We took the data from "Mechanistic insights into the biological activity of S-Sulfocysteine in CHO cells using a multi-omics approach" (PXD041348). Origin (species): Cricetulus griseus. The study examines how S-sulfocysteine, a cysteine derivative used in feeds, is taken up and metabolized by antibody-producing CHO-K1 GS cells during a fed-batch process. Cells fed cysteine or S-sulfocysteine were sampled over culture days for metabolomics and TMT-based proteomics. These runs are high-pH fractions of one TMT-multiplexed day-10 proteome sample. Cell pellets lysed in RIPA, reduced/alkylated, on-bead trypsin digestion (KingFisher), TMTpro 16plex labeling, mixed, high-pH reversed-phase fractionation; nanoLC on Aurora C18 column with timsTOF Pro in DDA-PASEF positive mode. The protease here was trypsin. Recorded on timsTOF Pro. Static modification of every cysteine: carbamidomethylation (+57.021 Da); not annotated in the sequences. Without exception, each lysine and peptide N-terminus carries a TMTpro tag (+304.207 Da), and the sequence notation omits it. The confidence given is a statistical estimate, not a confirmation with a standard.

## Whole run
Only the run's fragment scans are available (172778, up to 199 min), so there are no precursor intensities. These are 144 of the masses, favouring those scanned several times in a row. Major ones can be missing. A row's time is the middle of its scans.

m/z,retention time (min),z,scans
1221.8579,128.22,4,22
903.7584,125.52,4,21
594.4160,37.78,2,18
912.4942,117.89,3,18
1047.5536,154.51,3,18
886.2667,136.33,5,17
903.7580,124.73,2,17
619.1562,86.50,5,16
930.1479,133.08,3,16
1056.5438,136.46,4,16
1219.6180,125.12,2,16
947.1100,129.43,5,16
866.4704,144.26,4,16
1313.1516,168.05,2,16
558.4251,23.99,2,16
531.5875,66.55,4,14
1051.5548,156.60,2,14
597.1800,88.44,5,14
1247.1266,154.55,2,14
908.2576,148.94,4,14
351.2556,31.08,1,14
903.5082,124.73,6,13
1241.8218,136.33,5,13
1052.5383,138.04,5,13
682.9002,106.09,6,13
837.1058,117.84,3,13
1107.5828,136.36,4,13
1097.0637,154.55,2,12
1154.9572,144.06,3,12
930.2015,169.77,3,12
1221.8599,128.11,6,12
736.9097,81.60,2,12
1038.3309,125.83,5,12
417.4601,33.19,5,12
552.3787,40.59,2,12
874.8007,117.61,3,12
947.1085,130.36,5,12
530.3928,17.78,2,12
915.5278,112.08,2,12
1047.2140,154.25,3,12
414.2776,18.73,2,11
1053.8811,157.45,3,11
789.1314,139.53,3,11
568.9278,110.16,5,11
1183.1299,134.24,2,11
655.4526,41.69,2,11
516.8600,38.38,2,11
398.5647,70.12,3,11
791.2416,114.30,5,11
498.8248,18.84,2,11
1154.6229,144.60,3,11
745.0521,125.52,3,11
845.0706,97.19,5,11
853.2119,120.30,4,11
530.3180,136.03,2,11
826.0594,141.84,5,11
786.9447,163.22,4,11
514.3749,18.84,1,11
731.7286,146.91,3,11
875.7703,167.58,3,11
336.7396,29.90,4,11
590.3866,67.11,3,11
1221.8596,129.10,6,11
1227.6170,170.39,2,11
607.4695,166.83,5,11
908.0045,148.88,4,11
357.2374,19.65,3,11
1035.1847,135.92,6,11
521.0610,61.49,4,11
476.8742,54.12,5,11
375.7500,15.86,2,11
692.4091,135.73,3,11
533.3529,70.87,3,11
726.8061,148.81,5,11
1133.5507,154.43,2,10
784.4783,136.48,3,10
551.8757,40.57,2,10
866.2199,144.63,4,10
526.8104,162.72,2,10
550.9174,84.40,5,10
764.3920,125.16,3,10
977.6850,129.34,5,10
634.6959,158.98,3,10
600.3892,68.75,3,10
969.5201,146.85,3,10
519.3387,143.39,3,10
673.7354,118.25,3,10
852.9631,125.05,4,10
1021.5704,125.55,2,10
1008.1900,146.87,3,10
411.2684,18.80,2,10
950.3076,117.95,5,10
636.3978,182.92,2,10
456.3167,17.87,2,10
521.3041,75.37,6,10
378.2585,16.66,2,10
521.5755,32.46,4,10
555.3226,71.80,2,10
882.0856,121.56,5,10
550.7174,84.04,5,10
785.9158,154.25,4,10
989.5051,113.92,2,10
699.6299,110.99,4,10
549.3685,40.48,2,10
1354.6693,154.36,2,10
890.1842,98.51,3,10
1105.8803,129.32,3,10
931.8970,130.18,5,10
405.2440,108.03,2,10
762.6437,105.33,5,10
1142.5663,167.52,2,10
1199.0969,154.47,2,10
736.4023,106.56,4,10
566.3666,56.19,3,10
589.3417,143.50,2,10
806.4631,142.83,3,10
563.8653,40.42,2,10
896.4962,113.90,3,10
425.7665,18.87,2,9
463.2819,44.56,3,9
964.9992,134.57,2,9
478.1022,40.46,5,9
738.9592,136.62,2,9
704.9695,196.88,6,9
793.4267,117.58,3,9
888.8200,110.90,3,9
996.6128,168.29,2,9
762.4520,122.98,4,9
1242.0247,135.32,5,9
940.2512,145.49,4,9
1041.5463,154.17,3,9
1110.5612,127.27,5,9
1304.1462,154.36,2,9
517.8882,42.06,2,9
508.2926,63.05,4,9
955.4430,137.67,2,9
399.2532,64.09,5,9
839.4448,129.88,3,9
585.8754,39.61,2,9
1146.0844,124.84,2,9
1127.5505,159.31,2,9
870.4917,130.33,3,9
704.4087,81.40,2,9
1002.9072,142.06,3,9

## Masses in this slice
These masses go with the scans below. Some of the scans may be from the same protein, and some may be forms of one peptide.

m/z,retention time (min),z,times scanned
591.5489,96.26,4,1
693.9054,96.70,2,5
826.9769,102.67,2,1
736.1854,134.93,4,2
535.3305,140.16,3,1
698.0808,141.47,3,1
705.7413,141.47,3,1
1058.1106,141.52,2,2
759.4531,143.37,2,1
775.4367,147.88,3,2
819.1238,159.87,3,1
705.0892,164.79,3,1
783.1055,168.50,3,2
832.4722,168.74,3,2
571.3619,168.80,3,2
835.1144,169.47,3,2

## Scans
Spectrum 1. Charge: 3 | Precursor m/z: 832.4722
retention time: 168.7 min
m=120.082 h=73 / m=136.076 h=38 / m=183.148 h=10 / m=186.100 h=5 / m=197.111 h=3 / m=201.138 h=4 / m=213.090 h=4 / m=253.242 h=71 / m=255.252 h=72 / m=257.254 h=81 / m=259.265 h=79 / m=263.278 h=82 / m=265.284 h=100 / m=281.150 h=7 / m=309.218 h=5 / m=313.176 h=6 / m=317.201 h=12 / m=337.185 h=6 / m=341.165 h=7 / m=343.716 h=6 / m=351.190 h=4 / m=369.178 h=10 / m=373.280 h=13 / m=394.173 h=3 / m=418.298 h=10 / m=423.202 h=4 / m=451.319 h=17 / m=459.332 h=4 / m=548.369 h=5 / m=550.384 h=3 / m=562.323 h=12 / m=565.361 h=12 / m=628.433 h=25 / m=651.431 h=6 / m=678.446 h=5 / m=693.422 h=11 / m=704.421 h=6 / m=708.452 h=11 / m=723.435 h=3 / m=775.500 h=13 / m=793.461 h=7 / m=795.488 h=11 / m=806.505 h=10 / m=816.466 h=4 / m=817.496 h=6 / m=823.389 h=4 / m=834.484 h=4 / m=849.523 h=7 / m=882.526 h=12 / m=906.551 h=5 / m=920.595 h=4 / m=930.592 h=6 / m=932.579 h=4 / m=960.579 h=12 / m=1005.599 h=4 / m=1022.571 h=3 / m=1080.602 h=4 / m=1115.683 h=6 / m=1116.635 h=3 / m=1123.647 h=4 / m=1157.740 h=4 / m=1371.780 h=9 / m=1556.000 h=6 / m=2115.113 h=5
Suggested sequence: LPLFGQYFTLESSGTVK - 0.99
Source protein: Mitochondrial amidoxime reducing component 1 (Mtarc1, A0A3L7HJ04)
Peak assignments:
- imm. F, 120.08
- imm. Y, 136.08
- b1, 418.30
- y1, 451.32
- y2, 550.38
- b3, 628.43
- y3, 651.43
- y4, 708.45
- b4, 775.50
- y5, 795.49
- y6, 882.53
- b6, 960.58
- b7, 1123.65
- b9, 1371.78

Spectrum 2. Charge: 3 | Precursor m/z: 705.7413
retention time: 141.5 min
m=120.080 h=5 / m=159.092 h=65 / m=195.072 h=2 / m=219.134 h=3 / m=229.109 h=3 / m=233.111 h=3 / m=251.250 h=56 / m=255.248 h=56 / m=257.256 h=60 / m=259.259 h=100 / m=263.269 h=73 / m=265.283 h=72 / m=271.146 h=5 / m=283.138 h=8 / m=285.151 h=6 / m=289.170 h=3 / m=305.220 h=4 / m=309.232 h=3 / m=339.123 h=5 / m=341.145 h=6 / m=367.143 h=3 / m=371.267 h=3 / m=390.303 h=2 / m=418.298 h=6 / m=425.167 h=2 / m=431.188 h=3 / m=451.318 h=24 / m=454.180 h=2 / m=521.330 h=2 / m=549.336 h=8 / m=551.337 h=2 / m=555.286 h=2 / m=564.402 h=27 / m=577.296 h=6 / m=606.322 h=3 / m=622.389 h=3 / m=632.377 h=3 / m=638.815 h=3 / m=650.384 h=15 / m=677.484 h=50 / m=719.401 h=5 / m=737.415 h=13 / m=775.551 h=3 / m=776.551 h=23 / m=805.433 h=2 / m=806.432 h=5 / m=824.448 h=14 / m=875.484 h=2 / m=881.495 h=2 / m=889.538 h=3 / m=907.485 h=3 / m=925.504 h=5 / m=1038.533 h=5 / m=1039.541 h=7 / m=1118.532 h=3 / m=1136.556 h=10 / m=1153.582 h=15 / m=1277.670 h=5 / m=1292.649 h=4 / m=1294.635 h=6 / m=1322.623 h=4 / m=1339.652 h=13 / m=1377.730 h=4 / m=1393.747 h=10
Suggested sequence: LMTSSTNNWVLIK - 0.99
Source protein: AP-3 complex subunit delta-1 (Ap3d1, G3HFA8)
Peak assignments:
- imm. W, 159.09
- a1, 390.30
- b1, 418.30
- y1, 451.32
- b2, 549.34
- y2, 564.40
- a3, 622.39
- b3-H2O, 632.38
- b3, 650.38
- y3, 677.48
- b4-H2O, 719.40
- b4, 737.42
- y4, 776.55
- b5-H2O, 806.43
- b5, 824.45
- b6-H2O, 907.49
- b6, 925.50
- b7, 1039.54
- b8-NH3, 1136.56
- b8, 1153.58
- b9-NH3, 1322.62
- b9, 1339.65

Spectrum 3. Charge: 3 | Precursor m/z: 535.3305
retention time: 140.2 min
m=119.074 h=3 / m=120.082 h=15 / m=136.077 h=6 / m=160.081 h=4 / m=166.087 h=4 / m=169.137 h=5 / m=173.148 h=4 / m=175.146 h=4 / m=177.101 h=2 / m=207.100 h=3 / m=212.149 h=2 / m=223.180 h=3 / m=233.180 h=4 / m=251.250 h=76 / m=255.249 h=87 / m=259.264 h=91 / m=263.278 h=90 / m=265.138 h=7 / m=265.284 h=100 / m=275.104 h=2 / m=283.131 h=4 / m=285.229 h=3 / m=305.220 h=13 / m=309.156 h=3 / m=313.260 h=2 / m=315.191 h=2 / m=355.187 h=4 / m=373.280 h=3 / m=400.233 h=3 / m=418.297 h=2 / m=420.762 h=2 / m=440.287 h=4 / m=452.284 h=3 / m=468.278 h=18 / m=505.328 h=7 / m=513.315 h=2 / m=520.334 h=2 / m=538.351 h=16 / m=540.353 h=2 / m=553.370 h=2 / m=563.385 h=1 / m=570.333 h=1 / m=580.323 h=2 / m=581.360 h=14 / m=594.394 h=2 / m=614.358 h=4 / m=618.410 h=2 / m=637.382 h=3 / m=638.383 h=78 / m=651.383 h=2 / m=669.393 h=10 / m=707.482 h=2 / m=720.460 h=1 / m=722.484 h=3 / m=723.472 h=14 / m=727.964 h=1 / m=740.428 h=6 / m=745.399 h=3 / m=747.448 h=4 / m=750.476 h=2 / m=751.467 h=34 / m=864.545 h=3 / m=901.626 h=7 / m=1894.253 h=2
Suggested sequence: YLGLLAMSK - 0.99
Source protein: AP-3 complex subunit delta-1 (Ap3d1, G3HFA8)
Peak assignments:
- imm. Y, 136.08
- a1, 440.29
- b1, 468.28
- y2, 538.35
- a2, 553.37
- b2, 581.36
- b3, 638.38
- y3-H2O, 651.38
- y3, 669.39
- a4, 723.47
- y4, 740.43
- b4, 751.47
- b5, 864.55
Probable co-eluting peptide: ISLEIMTLQPR/3 at m/z 535.65, with y3 400.23, b2 505.33, y4 513.32, y5 614.36, b3 618.41, y6 745.40

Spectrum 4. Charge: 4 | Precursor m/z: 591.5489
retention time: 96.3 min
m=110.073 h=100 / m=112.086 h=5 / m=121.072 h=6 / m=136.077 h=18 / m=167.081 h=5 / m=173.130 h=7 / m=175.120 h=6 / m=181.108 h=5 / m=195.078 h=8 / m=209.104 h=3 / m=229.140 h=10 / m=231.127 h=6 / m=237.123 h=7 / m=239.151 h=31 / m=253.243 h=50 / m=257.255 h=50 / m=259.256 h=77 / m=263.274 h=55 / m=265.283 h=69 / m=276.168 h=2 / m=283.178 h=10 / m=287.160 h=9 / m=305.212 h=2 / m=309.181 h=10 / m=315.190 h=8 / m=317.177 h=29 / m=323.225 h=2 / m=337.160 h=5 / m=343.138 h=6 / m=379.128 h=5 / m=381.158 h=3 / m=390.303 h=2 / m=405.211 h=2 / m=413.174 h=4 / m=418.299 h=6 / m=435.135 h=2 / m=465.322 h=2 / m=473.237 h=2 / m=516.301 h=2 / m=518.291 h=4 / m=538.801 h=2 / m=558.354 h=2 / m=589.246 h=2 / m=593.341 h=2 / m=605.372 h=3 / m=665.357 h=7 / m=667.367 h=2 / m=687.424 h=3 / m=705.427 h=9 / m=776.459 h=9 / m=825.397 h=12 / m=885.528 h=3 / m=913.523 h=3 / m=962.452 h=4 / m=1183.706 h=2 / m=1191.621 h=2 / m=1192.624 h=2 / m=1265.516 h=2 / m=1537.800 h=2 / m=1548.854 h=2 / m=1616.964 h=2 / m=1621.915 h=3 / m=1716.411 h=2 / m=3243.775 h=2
Suggested sequence: IWTAHYNPNHCFLETR - 0.99
Source protein: Alpha-1,3/1,6-mannosyltransferase ALG2 (Alg2, A0A3L7I4P5)
Peak assignments:
- imm. H, 110.07
- imm. R-NH3, 112.09
- imm. Y, 136.08
- y1, 175.12
- y2, 276.17
- a1, 390.30
- y3, 405.21
- b1, 418.30
- y4, 518.29
- b6++, 538.80
- y5, 665.36
- b3-H2O, 687.42
- b3, 705.43
- b4, 776.46
- y6, 825.40
- a5, 885.53
- b5, 913.52
- y7, 962.45

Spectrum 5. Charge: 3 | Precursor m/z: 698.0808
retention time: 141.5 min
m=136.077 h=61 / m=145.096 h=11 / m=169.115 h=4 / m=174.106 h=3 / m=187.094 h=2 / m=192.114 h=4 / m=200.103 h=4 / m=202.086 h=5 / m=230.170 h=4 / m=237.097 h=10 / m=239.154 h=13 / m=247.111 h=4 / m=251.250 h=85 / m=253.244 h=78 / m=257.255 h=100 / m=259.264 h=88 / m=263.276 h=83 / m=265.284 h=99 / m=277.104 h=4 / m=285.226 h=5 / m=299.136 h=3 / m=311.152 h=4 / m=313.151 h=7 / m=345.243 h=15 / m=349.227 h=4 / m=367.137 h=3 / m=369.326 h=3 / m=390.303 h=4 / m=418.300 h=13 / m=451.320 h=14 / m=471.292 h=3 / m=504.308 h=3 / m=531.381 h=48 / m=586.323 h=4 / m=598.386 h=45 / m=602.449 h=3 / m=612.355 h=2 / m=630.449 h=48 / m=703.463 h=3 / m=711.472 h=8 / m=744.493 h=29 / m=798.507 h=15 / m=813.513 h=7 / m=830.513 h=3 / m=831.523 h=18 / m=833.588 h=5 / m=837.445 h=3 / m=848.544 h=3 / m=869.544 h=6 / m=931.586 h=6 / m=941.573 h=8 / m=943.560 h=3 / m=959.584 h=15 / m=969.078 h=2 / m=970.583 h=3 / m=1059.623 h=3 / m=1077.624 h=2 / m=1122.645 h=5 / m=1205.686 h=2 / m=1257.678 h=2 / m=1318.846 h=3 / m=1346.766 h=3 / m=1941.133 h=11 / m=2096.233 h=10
Suggested sequence: ILVNSQYTASIFK - 0.99
Source protein: Alpha-1,3/1,6-mannosyltransferase ALG2 (Alg2, A0A3L7I4P5)
Peak assignments:
- imm. Y, 136.08
- a1, 390.30
- b1, 418.30
- y1, 451.32
- b2, 531.38
- y2, 598.39
- a3, 602.45
- b3, 630.45
- y3, 711.47
- b4, 744.49
- y4, 798.51
- b5-H2O, 813.51
- b5, 831.52
- y5, 869.54
- a6, 931.59
- b6-H2O, 941.57
- b6, 959.58
- y6, 970.58
- b7, 1122.65
- b8-H2O, 1205.69

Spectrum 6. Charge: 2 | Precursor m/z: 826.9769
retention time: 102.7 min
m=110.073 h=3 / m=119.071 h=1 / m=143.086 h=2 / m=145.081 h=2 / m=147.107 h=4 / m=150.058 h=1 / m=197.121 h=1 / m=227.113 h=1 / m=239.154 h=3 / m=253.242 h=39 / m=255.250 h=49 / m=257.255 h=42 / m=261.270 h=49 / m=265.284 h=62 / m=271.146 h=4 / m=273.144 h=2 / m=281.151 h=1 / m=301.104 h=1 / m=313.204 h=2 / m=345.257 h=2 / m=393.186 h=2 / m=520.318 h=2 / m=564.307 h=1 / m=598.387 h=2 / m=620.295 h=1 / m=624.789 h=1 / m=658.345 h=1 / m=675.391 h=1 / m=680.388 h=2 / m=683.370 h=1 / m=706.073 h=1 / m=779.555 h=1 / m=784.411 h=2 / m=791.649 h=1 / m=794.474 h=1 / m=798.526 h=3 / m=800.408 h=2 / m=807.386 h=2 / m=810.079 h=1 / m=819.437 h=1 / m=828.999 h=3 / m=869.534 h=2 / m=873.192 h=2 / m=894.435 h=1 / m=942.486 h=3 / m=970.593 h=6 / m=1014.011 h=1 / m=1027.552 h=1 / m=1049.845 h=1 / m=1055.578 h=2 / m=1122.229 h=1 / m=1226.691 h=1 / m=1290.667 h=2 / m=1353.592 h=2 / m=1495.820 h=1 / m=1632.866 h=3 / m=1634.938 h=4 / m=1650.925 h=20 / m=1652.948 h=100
Suggested sequence: SQYTASIFK - 0.35
Source protein: Alpha-1,3/1,6-mannosyltransferase ALG2 (Alg2, A0A3L7I4P5), if the peptide is right
Peak assignments:
- y2, 598.39
- b3, 683.37
- b4, 784.41
- y5, 869.53
- b6, 942.49
- y6, 970.59
- b7, 1055.58
- parent, 1652.95

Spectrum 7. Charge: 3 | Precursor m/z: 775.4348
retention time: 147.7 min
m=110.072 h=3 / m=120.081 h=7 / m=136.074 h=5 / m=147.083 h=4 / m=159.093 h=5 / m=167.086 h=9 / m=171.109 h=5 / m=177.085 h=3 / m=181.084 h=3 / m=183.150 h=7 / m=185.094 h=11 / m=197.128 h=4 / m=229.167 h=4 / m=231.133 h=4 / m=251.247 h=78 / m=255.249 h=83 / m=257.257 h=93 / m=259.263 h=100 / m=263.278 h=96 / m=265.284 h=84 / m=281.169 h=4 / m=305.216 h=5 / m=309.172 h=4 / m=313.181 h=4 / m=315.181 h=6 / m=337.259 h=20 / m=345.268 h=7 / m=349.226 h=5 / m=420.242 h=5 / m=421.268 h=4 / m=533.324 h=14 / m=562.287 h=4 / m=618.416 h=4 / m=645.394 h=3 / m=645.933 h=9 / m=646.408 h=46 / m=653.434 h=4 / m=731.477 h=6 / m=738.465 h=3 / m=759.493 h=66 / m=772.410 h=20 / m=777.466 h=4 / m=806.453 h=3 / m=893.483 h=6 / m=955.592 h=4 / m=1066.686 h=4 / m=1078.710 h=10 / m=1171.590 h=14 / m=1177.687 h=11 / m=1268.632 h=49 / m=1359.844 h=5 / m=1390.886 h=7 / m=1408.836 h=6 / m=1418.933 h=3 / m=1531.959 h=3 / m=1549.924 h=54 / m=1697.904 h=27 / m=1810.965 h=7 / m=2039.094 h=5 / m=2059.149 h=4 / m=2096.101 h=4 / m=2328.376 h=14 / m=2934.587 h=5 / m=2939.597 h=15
Suggested sequence: DLLLPVTPPSTNPLVQCR - 0.90
Source protein: Mitochondrial amidoxime reducing component 1 (Mtarc1, A0A3L7HJ04)
Peak assignments:
- tag ion, 305.22
- b1, 420.24
- b2, 533.32
- a3, 618.42
- b3, 646.41
- b4, 759.49
- y6, 772.41
- y10, 1171.59
- y11, 1268.63

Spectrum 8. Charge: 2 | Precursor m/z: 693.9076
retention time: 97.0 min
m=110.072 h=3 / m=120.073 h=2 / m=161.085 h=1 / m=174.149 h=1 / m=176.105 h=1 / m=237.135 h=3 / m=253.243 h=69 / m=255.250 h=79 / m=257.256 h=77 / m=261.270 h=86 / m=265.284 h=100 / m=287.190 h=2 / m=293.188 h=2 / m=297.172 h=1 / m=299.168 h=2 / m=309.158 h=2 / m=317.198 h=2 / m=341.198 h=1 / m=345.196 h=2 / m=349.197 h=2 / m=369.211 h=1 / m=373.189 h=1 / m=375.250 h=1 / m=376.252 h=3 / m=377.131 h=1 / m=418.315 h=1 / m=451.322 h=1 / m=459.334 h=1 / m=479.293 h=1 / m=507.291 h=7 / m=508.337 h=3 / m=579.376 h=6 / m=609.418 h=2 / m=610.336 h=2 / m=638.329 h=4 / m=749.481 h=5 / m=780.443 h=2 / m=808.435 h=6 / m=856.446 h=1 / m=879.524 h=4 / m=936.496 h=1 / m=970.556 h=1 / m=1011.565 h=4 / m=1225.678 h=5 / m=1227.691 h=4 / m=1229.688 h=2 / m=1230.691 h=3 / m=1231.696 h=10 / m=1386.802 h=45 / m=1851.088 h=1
Suggested sequence: AMMGLAGK - 0.90
Source protein: Alpha-1,3/1,6-mannosyltransferase ALG2 (Alg2, A0A3L7I4P5)
Peak assignments:
- y5++, 375.25
- b1, 376.25
- y1, 451.32
- a2, 479.29
- b2, 507.29
- y2, 508.34
- y3, 579.38
- a3, 610.34
- b3, 638.33
- y5, 749.48
- a5, 780.44
- b5, 808.44
- b7, 936.50
- y7, 1011.57
- parent, 1386.80

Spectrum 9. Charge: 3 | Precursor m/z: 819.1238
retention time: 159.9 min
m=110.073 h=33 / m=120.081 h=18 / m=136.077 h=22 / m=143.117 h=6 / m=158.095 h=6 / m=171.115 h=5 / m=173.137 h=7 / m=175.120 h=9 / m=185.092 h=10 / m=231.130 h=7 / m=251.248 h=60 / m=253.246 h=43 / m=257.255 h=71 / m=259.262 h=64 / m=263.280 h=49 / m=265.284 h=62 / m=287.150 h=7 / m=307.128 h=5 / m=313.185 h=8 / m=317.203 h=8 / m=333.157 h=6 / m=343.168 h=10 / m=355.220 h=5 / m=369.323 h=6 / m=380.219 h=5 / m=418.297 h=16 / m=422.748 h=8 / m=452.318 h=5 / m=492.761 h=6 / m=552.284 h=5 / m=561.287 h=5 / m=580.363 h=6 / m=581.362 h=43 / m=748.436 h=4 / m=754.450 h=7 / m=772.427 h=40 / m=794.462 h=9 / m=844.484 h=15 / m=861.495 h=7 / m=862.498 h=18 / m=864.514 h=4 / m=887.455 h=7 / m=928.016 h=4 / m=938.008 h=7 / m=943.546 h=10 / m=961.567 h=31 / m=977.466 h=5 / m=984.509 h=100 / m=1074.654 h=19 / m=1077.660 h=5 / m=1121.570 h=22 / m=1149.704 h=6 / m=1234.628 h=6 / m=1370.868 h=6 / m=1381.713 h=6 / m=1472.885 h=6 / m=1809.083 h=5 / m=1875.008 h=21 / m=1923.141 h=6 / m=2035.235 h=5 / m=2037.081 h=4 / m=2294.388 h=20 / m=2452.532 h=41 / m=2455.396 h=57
Suggested sequence: LYPPSVLFLHPDLGLGGAER - 0.99
Source protein: Alpha-1,3/1,6-mannosyltransferase ALG2 (Alg2, A0A3L7I4P5)
Peak assignments:
- imm. H, 110.07
- imm. F, 120.08
- imm. Y, 136.08
- y1-NH3, 158.10
- y1, 175.12
- int PS, 185.09
- b1, 418.30
- y10++, 492.76
- y11-H2O++, 552.28
- y11++, 561.29
- b2, 581.36
- y8, 772.43
- b5-H2O, 844.48
- b5, 862.50
- y9, 887.46
- y18++, 938.01
- b6-H2O, 943.55
- b6, 961.57
- y10, 984.51
- b7, 1074.65
- y11, 1121.57
- y13, 1381.71
- y18, 1875.01

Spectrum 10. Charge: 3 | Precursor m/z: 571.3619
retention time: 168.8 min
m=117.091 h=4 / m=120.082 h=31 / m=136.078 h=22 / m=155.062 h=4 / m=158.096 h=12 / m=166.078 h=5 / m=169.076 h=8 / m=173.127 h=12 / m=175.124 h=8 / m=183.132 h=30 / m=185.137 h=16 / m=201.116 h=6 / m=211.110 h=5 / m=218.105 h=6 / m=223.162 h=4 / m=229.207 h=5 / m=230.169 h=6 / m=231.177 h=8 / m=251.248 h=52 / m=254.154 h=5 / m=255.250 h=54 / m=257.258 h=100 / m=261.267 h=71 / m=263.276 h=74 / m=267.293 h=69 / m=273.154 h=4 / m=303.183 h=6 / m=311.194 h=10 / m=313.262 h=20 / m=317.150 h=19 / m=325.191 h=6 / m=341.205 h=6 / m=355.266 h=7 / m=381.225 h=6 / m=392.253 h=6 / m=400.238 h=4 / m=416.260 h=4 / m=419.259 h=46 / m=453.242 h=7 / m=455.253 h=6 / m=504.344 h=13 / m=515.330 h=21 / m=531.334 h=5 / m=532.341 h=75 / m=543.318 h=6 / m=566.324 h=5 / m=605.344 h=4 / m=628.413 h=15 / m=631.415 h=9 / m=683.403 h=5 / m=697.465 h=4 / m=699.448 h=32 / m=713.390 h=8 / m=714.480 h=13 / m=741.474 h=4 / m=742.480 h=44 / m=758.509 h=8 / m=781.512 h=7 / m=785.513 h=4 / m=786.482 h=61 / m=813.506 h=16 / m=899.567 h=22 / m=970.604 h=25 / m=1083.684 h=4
Suggested sequence: NLPLALSALVQLR - 0.99
Source protein: Alpha-1,3/1,6-mannosyltransferase ALG2 (Alg2, A0A3L7I4P5)
Peak assignments:
- y3, 416.26
- b1, 419.26
- a2, 504.34
- y4, 515.33
- b2, 532.34
- y5, 628.41
- y6, 699.45
- a4, 714.48
- b4, 742.48
- y7, 786.48
- b5, 813.51
- y8, 899.57
- y9, 970.60
- y10, 1083.68

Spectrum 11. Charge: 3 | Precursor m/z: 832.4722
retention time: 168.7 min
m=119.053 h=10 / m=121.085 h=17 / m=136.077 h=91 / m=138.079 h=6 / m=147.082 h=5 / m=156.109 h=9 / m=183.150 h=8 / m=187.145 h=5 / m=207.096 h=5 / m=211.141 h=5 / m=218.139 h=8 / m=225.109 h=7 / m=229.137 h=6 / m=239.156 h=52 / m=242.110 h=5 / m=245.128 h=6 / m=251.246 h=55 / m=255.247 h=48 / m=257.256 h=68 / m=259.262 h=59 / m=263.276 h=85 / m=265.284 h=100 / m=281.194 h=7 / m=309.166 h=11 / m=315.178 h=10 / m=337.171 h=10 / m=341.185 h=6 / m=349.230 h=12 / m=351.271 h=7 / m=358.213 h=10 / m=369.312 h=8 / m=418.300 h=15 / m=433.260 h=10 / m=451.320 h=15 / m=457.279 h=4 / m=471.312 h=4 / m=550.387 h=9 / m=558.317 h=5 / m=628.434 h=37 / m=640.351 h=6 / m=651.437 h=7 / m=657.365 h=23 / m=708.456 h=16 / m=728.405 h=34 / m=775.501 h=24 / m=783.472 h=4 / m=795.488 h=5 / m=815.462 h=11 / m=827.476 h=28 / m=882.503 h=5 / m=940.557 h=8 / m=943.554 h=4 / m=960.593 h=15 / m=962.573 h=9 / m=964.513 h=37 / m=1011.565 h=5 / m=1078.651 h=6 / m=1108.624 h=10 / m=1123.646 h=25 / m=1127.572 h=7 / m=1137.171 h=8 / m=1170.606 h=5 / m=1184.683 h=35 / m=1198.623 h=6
The same precursor as scan 1 and at about the same time. The peaks in common include scan 1's b3, b4, b7, y1, y2, y3, y4 and y5.
Suggested sequence: LPLFGQYFTLESSGTVK - 0.99
Source protein: Mitochondrial amidoxime reducing component 1 (Mtarc1, A0A3L7HJ04)
Peak assignments:
- imm. Y, 136.08
- int PLF, 358.21
- b1, 418.30
- y1, 451.32
- y2, 550.39
- b3, 628.43
- y3, 651.44
- y4, 708.46
- b4, 775.50
- y5, 795.49
- b6-NH3, 943.55
- y7, 1011.57
- b7, 1123.65

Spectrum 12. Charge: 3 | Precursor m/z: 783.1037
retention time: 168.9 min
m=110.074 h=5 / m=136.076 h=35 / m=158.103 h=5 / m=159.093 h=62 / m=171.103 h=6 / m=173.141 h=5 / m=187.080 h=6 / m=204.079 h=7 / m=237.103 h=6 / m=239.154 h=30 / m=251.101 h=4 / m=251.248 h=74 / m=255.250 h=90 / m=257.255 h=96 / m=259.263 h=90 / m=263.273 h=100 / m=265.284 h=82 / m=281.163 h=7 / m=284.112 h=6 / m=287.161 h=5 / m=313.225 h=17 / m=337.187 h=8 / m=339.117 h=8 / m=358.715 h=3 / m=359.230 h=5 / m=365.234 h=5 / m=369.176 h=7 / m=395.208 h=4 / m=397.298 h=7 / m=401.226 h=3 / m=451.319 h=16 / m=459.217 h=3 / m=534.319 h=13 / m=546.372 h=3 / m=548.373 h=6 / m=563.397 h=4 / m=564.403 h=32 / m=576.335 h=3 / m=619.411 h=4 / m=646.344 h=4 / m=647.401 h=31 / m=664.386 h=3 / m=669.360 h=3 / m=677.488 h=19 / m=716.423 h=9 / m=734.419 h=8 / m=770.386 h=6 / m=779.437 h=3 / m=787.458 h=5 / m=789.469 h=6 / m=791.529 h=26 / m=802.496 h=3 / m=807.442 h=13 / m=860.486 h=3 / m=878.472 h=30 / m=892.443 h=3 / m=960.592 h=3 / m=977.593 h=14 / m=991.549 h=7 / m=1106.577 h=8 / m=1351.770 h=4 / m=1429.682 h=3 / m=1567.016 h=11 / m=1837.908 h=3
Suggested sequence: TGAICAIDYTWNLLK - 0.99
Source protein: Tyrosine-protein phosphatase non-receptor type 12 (Ptpn12, A0A9J7F2A0)
Peak assignments:
- imm. Y, 136.08
- imm. W, 159.09
- y1, 451.32
- b3, 534.32
- y2, 564.40
- a4, 619.41
- b4, 647.40
- y3, 677.49
- a5, 779.44
- y4, 791.53
- b5, 807.44
- b6, 878.47
- y5-NH3, 960.59
- y5, 977.59
- b7, 991.55
- b8, 1106.58

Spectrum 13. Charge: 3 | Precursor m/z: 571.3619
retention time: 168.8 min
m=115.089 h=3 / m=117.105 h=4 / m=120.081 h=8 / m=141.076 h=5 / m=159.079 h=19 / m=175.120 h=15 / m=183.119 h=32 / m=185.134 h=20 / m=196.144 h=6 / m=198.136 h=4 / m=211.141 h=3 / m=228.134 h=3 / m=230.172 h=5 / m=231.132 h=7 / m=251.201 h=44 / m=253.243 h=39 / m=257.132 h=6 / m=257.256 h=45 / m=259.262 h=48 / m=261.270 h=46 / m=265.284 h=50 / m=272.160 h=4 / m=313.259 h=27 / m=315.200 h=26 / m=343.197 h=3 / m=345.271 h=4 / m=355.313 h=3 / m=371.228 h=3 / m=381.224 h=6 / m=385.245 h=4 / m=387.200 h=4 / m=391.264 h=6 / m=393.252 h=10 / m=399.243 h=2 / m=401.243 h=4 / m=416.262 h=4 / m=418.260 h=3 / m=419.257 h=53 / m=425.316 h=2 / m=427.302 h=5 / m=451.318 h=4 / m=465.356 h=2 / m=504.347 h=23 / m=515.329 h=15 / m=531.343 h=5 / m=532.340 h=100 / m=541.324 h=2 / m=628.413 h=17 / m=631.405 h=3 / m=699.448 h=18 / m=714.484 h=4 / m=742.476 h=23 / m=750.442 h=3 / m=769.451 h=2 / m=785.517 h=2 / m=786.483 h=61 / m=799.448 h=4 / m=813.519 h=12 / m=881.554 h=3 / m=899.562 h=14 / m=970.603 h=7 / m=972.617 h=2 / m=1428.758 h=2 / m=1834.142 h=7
Same precursor as scan 10 and at about the same time. Recurring here: that scan's b5, y3, y4, y5, y6, y7, y8 and y9.
Suggested sequence: NLPLALSALVQLR - 0.99
Source protein: Alpha-1,3/1,6-mannosyltransferase ALG2 (Alg2, A0A3L7I4P5)
Peak assignments:
- y1, 175.12
- int VQ, 228.13
- int ALS, 272.16
- int ALSA, 343.20
- int SALV, 371.23
- int LALS, 385.25
- a1, 391.26
- y3, 416.26
- b1, 419.26
- a2, 504.35
- y4, 515.33
- b2, 532.34
- y5, 628.41
- y6, 699.45
- a4, 714.48
- b4, 742.48
- y7-NH3, 769.45
- a5, 785.52
- y7, 786.48
- b5, 813.52
- y8-H2O, 881.55
- y8, 899.56
- y9, 970.60

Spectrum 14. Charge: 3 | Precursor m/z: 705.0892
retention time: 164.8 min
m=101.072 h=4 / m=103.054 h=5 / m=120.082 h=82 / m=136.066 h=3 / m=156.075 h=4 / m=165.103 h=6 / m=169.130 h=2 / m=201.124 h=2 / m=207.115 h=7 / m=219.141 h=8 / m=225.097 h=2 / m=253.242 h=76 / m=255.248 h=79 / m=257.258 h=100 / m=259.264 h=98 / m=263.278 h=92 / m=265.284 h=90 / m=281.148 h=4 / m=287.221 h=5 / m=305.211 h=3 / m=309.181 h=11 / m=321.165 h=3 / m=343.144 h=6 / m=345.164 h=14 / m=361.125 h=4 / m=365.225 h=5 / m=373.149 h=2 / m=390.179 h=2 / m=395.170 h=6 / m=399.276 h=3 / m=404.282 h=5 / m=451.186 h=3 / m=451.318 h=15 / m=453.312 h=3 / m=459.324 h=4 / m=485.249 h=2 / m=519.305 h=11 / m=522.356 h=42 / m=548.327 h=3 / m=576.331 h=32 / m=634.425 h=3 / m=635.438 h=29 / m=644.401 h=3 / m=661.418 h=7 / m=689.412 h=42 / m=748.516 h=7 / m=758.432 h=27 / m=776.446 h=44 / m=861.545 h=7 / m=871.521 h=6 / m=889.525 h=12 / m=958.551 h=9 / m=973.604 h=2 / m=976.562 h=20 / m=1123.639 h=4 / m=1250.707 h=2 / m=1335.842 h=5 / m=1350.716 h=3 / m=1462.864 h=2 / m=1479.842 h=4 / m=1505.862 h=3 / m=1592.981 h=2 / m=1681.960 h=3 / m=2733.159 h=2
Suggested sequence: VDGISISFQNLLAK - 0.99
Source protein: AP-3 complex subunit delta-1 (Ap3d1, G3HFA8)
Peak assignments:
- imm. Q, 101.07
- imm. F, 120.08
- tag ion, 305.21
- int FQN, 390.18
- b1, 404.28
- y1, 451.32
- b2, 519.31
- y2, 522.36
- b3, 576.33
- y3, 635.44
- a4, 661.42
- b4, 689.41
- y4, 748.52
- b5-H2O, 758.43
- b5, 776.45
- b6-H2O, 871.52
- b6, 889.53
- b7-H2O, 958.55
- y6-NH3, 973.60
- b7, 976.56
- b8, 1123.64

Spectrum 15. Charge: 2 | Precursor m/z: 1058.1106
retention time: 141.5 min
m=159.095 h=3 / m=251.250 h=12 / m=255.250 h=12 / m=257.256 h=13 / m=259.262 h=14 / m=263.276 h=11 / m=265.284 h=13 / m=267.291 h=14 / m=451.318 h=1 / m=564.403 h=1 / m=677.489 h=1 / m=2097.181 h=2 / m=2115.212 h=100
Same neutral mass as scan 2, at another charge and at about the same time. Shared peaks include that scan's y1, y2 and y3.
Suggested sequence: LMTSSTNNWVLIK - 0.90
Source protein: AP-3 complex subunit delta-1 (Ap3d1, G3HFA8)
Peak assignments:
- y1, 451.32
- y2, 564.40
- y3, 677.49
- parent, 2115.21

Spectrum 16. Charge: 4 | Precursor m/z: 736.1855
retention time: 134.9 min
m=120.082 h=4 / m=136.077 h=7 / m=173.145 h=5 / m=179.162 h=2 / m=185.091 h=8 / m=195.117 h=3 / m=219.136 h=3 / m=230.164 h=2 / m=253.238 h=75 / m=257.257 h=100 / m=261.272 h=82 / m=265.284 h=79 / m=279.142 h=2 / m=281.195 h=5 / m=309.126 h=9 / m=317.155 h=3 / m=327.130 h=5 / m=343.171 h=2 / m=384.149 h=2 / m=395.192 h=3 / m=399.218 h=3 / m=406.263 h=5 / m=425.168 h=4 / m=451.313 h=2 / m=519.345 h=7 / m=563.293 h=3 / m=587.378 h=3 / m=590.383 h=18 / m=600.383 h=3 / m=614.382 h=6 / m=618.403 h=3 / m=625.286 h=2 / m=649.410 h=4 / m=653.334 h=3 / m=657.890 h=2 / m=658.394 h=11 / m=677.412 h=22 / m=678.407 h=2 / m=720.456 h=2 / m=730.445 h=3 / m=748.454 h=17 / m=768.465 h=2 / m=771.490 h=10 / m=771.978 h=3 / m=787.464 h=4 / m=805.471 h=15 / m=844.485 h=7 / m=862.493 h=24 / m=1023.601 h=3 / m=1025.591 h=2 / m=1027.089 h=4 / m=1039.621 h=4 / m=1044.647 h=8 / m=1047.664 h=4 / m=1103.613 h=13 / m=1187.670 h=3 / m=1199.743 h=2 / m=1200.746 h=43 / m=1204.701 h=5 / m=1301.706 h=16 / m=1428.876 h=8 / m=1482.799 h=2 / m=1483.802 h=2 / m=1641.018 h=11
Suggested sequence: TLASAGGPDNLVLLDPGKYK - 0.99
Source protein: Alpha-adducin (Add1, A0A9J7J5W4)
Peak assignments:
- imm. Y, 136.08
- int PDN, 327.13
- int GPDN, 384.15
- b1, 406.26
- y1, 451.31
- b2, 519.35
- int PGK, 587.38
- b3, 590.38
- y2, 614.38
- y6++, 658.39
- b4, 677.41
- a5, 720.46
- b5-H2O, 730.45
- b5, 748.45
- y8++, 771.49
- b6-H2O, 787.46
- b6, 805.47
- b7-H2O, 844.49
- b7, 862.49
- y5, 1200.75
- b11, 1301.71
- y7, 1428.88
- y9, 1641.02

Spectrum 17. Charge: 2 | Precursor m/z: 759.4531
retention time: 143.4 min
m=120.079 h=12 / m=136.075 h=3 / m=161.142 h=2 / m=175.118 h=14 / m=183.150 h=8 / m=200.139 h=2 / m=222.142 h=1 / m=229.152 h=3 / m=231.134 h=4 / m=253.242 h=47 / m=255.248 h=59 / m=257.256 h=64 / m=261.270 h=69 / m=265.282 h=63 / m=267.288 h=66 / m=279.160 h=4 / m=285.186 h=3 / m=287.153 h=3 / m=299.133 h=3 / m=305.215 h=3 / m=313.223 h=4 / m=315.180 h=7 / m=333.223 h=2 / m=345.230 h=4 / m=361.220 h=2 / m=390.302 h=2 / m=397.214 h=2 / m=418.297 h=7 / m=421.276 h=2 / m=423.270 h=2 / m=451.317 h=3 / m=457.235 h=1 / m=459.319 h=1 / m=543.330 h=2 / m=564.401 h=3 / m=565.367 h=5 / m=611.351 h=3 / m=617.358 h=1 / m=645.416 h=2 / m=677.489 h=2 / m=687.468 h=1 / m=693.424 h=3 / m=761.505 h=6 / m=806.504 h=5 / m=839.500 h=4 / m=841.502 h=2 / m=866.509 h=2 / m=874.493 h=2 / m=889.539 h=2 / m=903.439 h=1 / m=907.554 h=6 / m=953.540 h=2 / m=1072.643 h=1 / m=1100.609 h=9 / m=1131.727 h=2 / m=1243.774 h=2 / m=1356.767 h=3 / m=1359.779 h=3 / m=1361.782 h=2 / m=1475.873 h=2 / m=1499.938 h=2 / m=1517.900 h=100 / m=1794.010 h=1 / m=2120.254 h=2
Suggested sequence: LFGALTPLEPR - 0.80
Source protein: AP-3 complex subunit delta-1 (Ap3d1, G3HFA8), if the peptide is right
Peak assignments:
- imm. F, 120.08
- y1, 175.12
- tag ion, 305.22
- a1, 390.30
- b1, 418.30
- b2, 565.37
- y5, 611.35
- b4, 693.42
- b5, 806.50
- b6-H2O, 889.54
- b6, 907.55
- y9, 953.54
- y10, 1100.61
- parent, 1517.90

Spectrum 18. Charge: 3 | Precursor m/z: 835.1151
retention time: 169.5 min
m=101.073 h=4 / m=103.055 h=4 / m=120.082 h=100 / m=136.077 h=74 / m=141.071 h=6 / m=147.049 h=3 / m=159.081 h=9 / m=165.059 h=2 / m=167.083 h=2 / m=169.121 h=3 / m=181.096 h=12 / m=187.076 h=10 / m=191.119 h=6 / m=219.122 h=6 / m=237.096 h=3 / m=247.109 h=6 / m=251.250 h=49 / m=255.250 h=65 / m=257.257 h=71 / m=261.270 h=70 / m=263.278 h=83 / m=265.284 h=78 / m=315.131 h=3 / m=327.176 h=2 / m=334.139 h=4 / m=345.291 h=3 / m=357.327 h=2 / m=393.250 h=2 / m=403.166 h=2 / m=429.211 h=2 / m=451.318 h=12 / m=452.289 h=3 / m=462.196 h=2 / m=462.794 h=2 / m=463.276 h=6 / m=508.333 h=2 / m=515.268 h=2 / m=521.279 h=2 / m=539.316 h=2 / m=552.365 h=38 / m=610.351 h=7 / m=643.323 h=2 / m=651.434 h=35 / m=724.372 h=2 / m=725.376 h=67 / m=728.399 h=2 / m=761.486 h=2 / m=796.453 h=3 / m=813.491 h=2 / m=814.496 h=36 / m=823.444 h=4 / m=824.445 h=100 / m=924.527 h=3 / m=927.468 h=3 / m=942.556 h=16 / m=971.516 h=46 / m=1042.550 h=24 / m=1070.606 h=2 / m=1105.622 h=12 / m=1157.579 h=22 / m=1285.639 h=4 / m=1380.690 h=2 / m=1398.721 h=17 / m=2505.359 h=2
Suggested sequence: FSADVFADQLYQYVTK - 0.99
Source protein: Alpha-1,3/1,6-mannosyltransferase ALG2 (Alg2, A0A3L7I4P5)
Peak assignments:
- imm. F, 120.08
- imm. Y, 136.08
- int ADQ, 315.13
- int FAD, 334.14
- y1, 451.32
- b1, 452.29
- int FADQ, 462.20
- b2, 539.32
- y2, 552.37
- b3, 610.35
- y3, 651.43
- b4, 725.38
- a5, 796.45
- y4, 814.50
- b5, 824.45
- y5, 942.56
- b6, 971.52
- b7, 1042.55
- y6, 1105.62
- b8, 1157.58
- b9, 1285.64
- b10, 1398.72

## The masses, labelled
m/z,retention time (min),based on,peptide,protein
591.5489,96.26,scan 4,IWTAHYNPNHCFLETR,Alg2
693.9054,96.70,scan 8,AMMGLAGK,Alg2
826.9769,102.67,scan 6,SQYTASIFK (only a guess),"Alg2, if the peptide is right"
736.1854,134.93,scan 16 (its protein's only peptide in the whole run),TLASAGGPDNLVLLDPGKYK,Add1 (rests on one peptide)
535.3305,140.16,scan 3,YLGLLAMSK,Ap3d1
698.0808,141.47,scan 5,ILVNSQYTASIFK,Alg2
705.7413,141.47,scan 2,LMTSSTNNWVLIK,Ap3d1
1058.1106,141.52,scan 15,LMTSSTNNWVLIK,Ap3d1
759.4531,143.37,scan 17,LFGALTPLEPR (uncertain),"Ap3d1, if the peptide is right"
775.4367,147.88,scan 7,DLLLPVTPPSTNPLVQCR,Mtarc1
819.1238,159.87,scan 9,LYPPSVLFLHPDLGLGGAER,Alg2
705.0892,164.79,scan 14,VDGISISFQNLLAK,Ap3d1
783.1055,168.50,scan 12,TGAICAIDYTWNLLK,Ptpn12
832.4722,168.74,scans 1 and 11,LPLFGQYFTLESSGTVK,Mtarc1
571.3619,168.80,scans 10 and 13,NLPLALSALVQLR,Alg2
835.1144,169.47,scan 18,FSADVFADQLYQYVTK,Alg2

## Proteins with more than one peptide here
- Scans 1, 7 and 11: 2 peptides of Mitochondrial amidoxime reducing component 1 (Mtarc1, A0A3L7HJ04). These scans cover residues 137-154 and 315-331 of its 341 residues.
- Scans 2, 3, 14 and 15: 3 peptides of AP-3 complex subunit delta-1 (Ap3d1, G3HFA8). These scans cover residues 228-240, 321-329 and 1120-1133 of its 1199 residues. Scan 17 may belong here too.
- Scans 4, 5, 8, 9, 10, 13 and 18: 6 peptides of Alpha-1,3/1,6-mannosyltransferase ALG2 (Alg2, A0A3L7I4P5). These scans cover residues 12-31, 49-64, 173-185, 239-251, 384-391 and 398-413 of its 415 residues. Scan 6 may belong here too.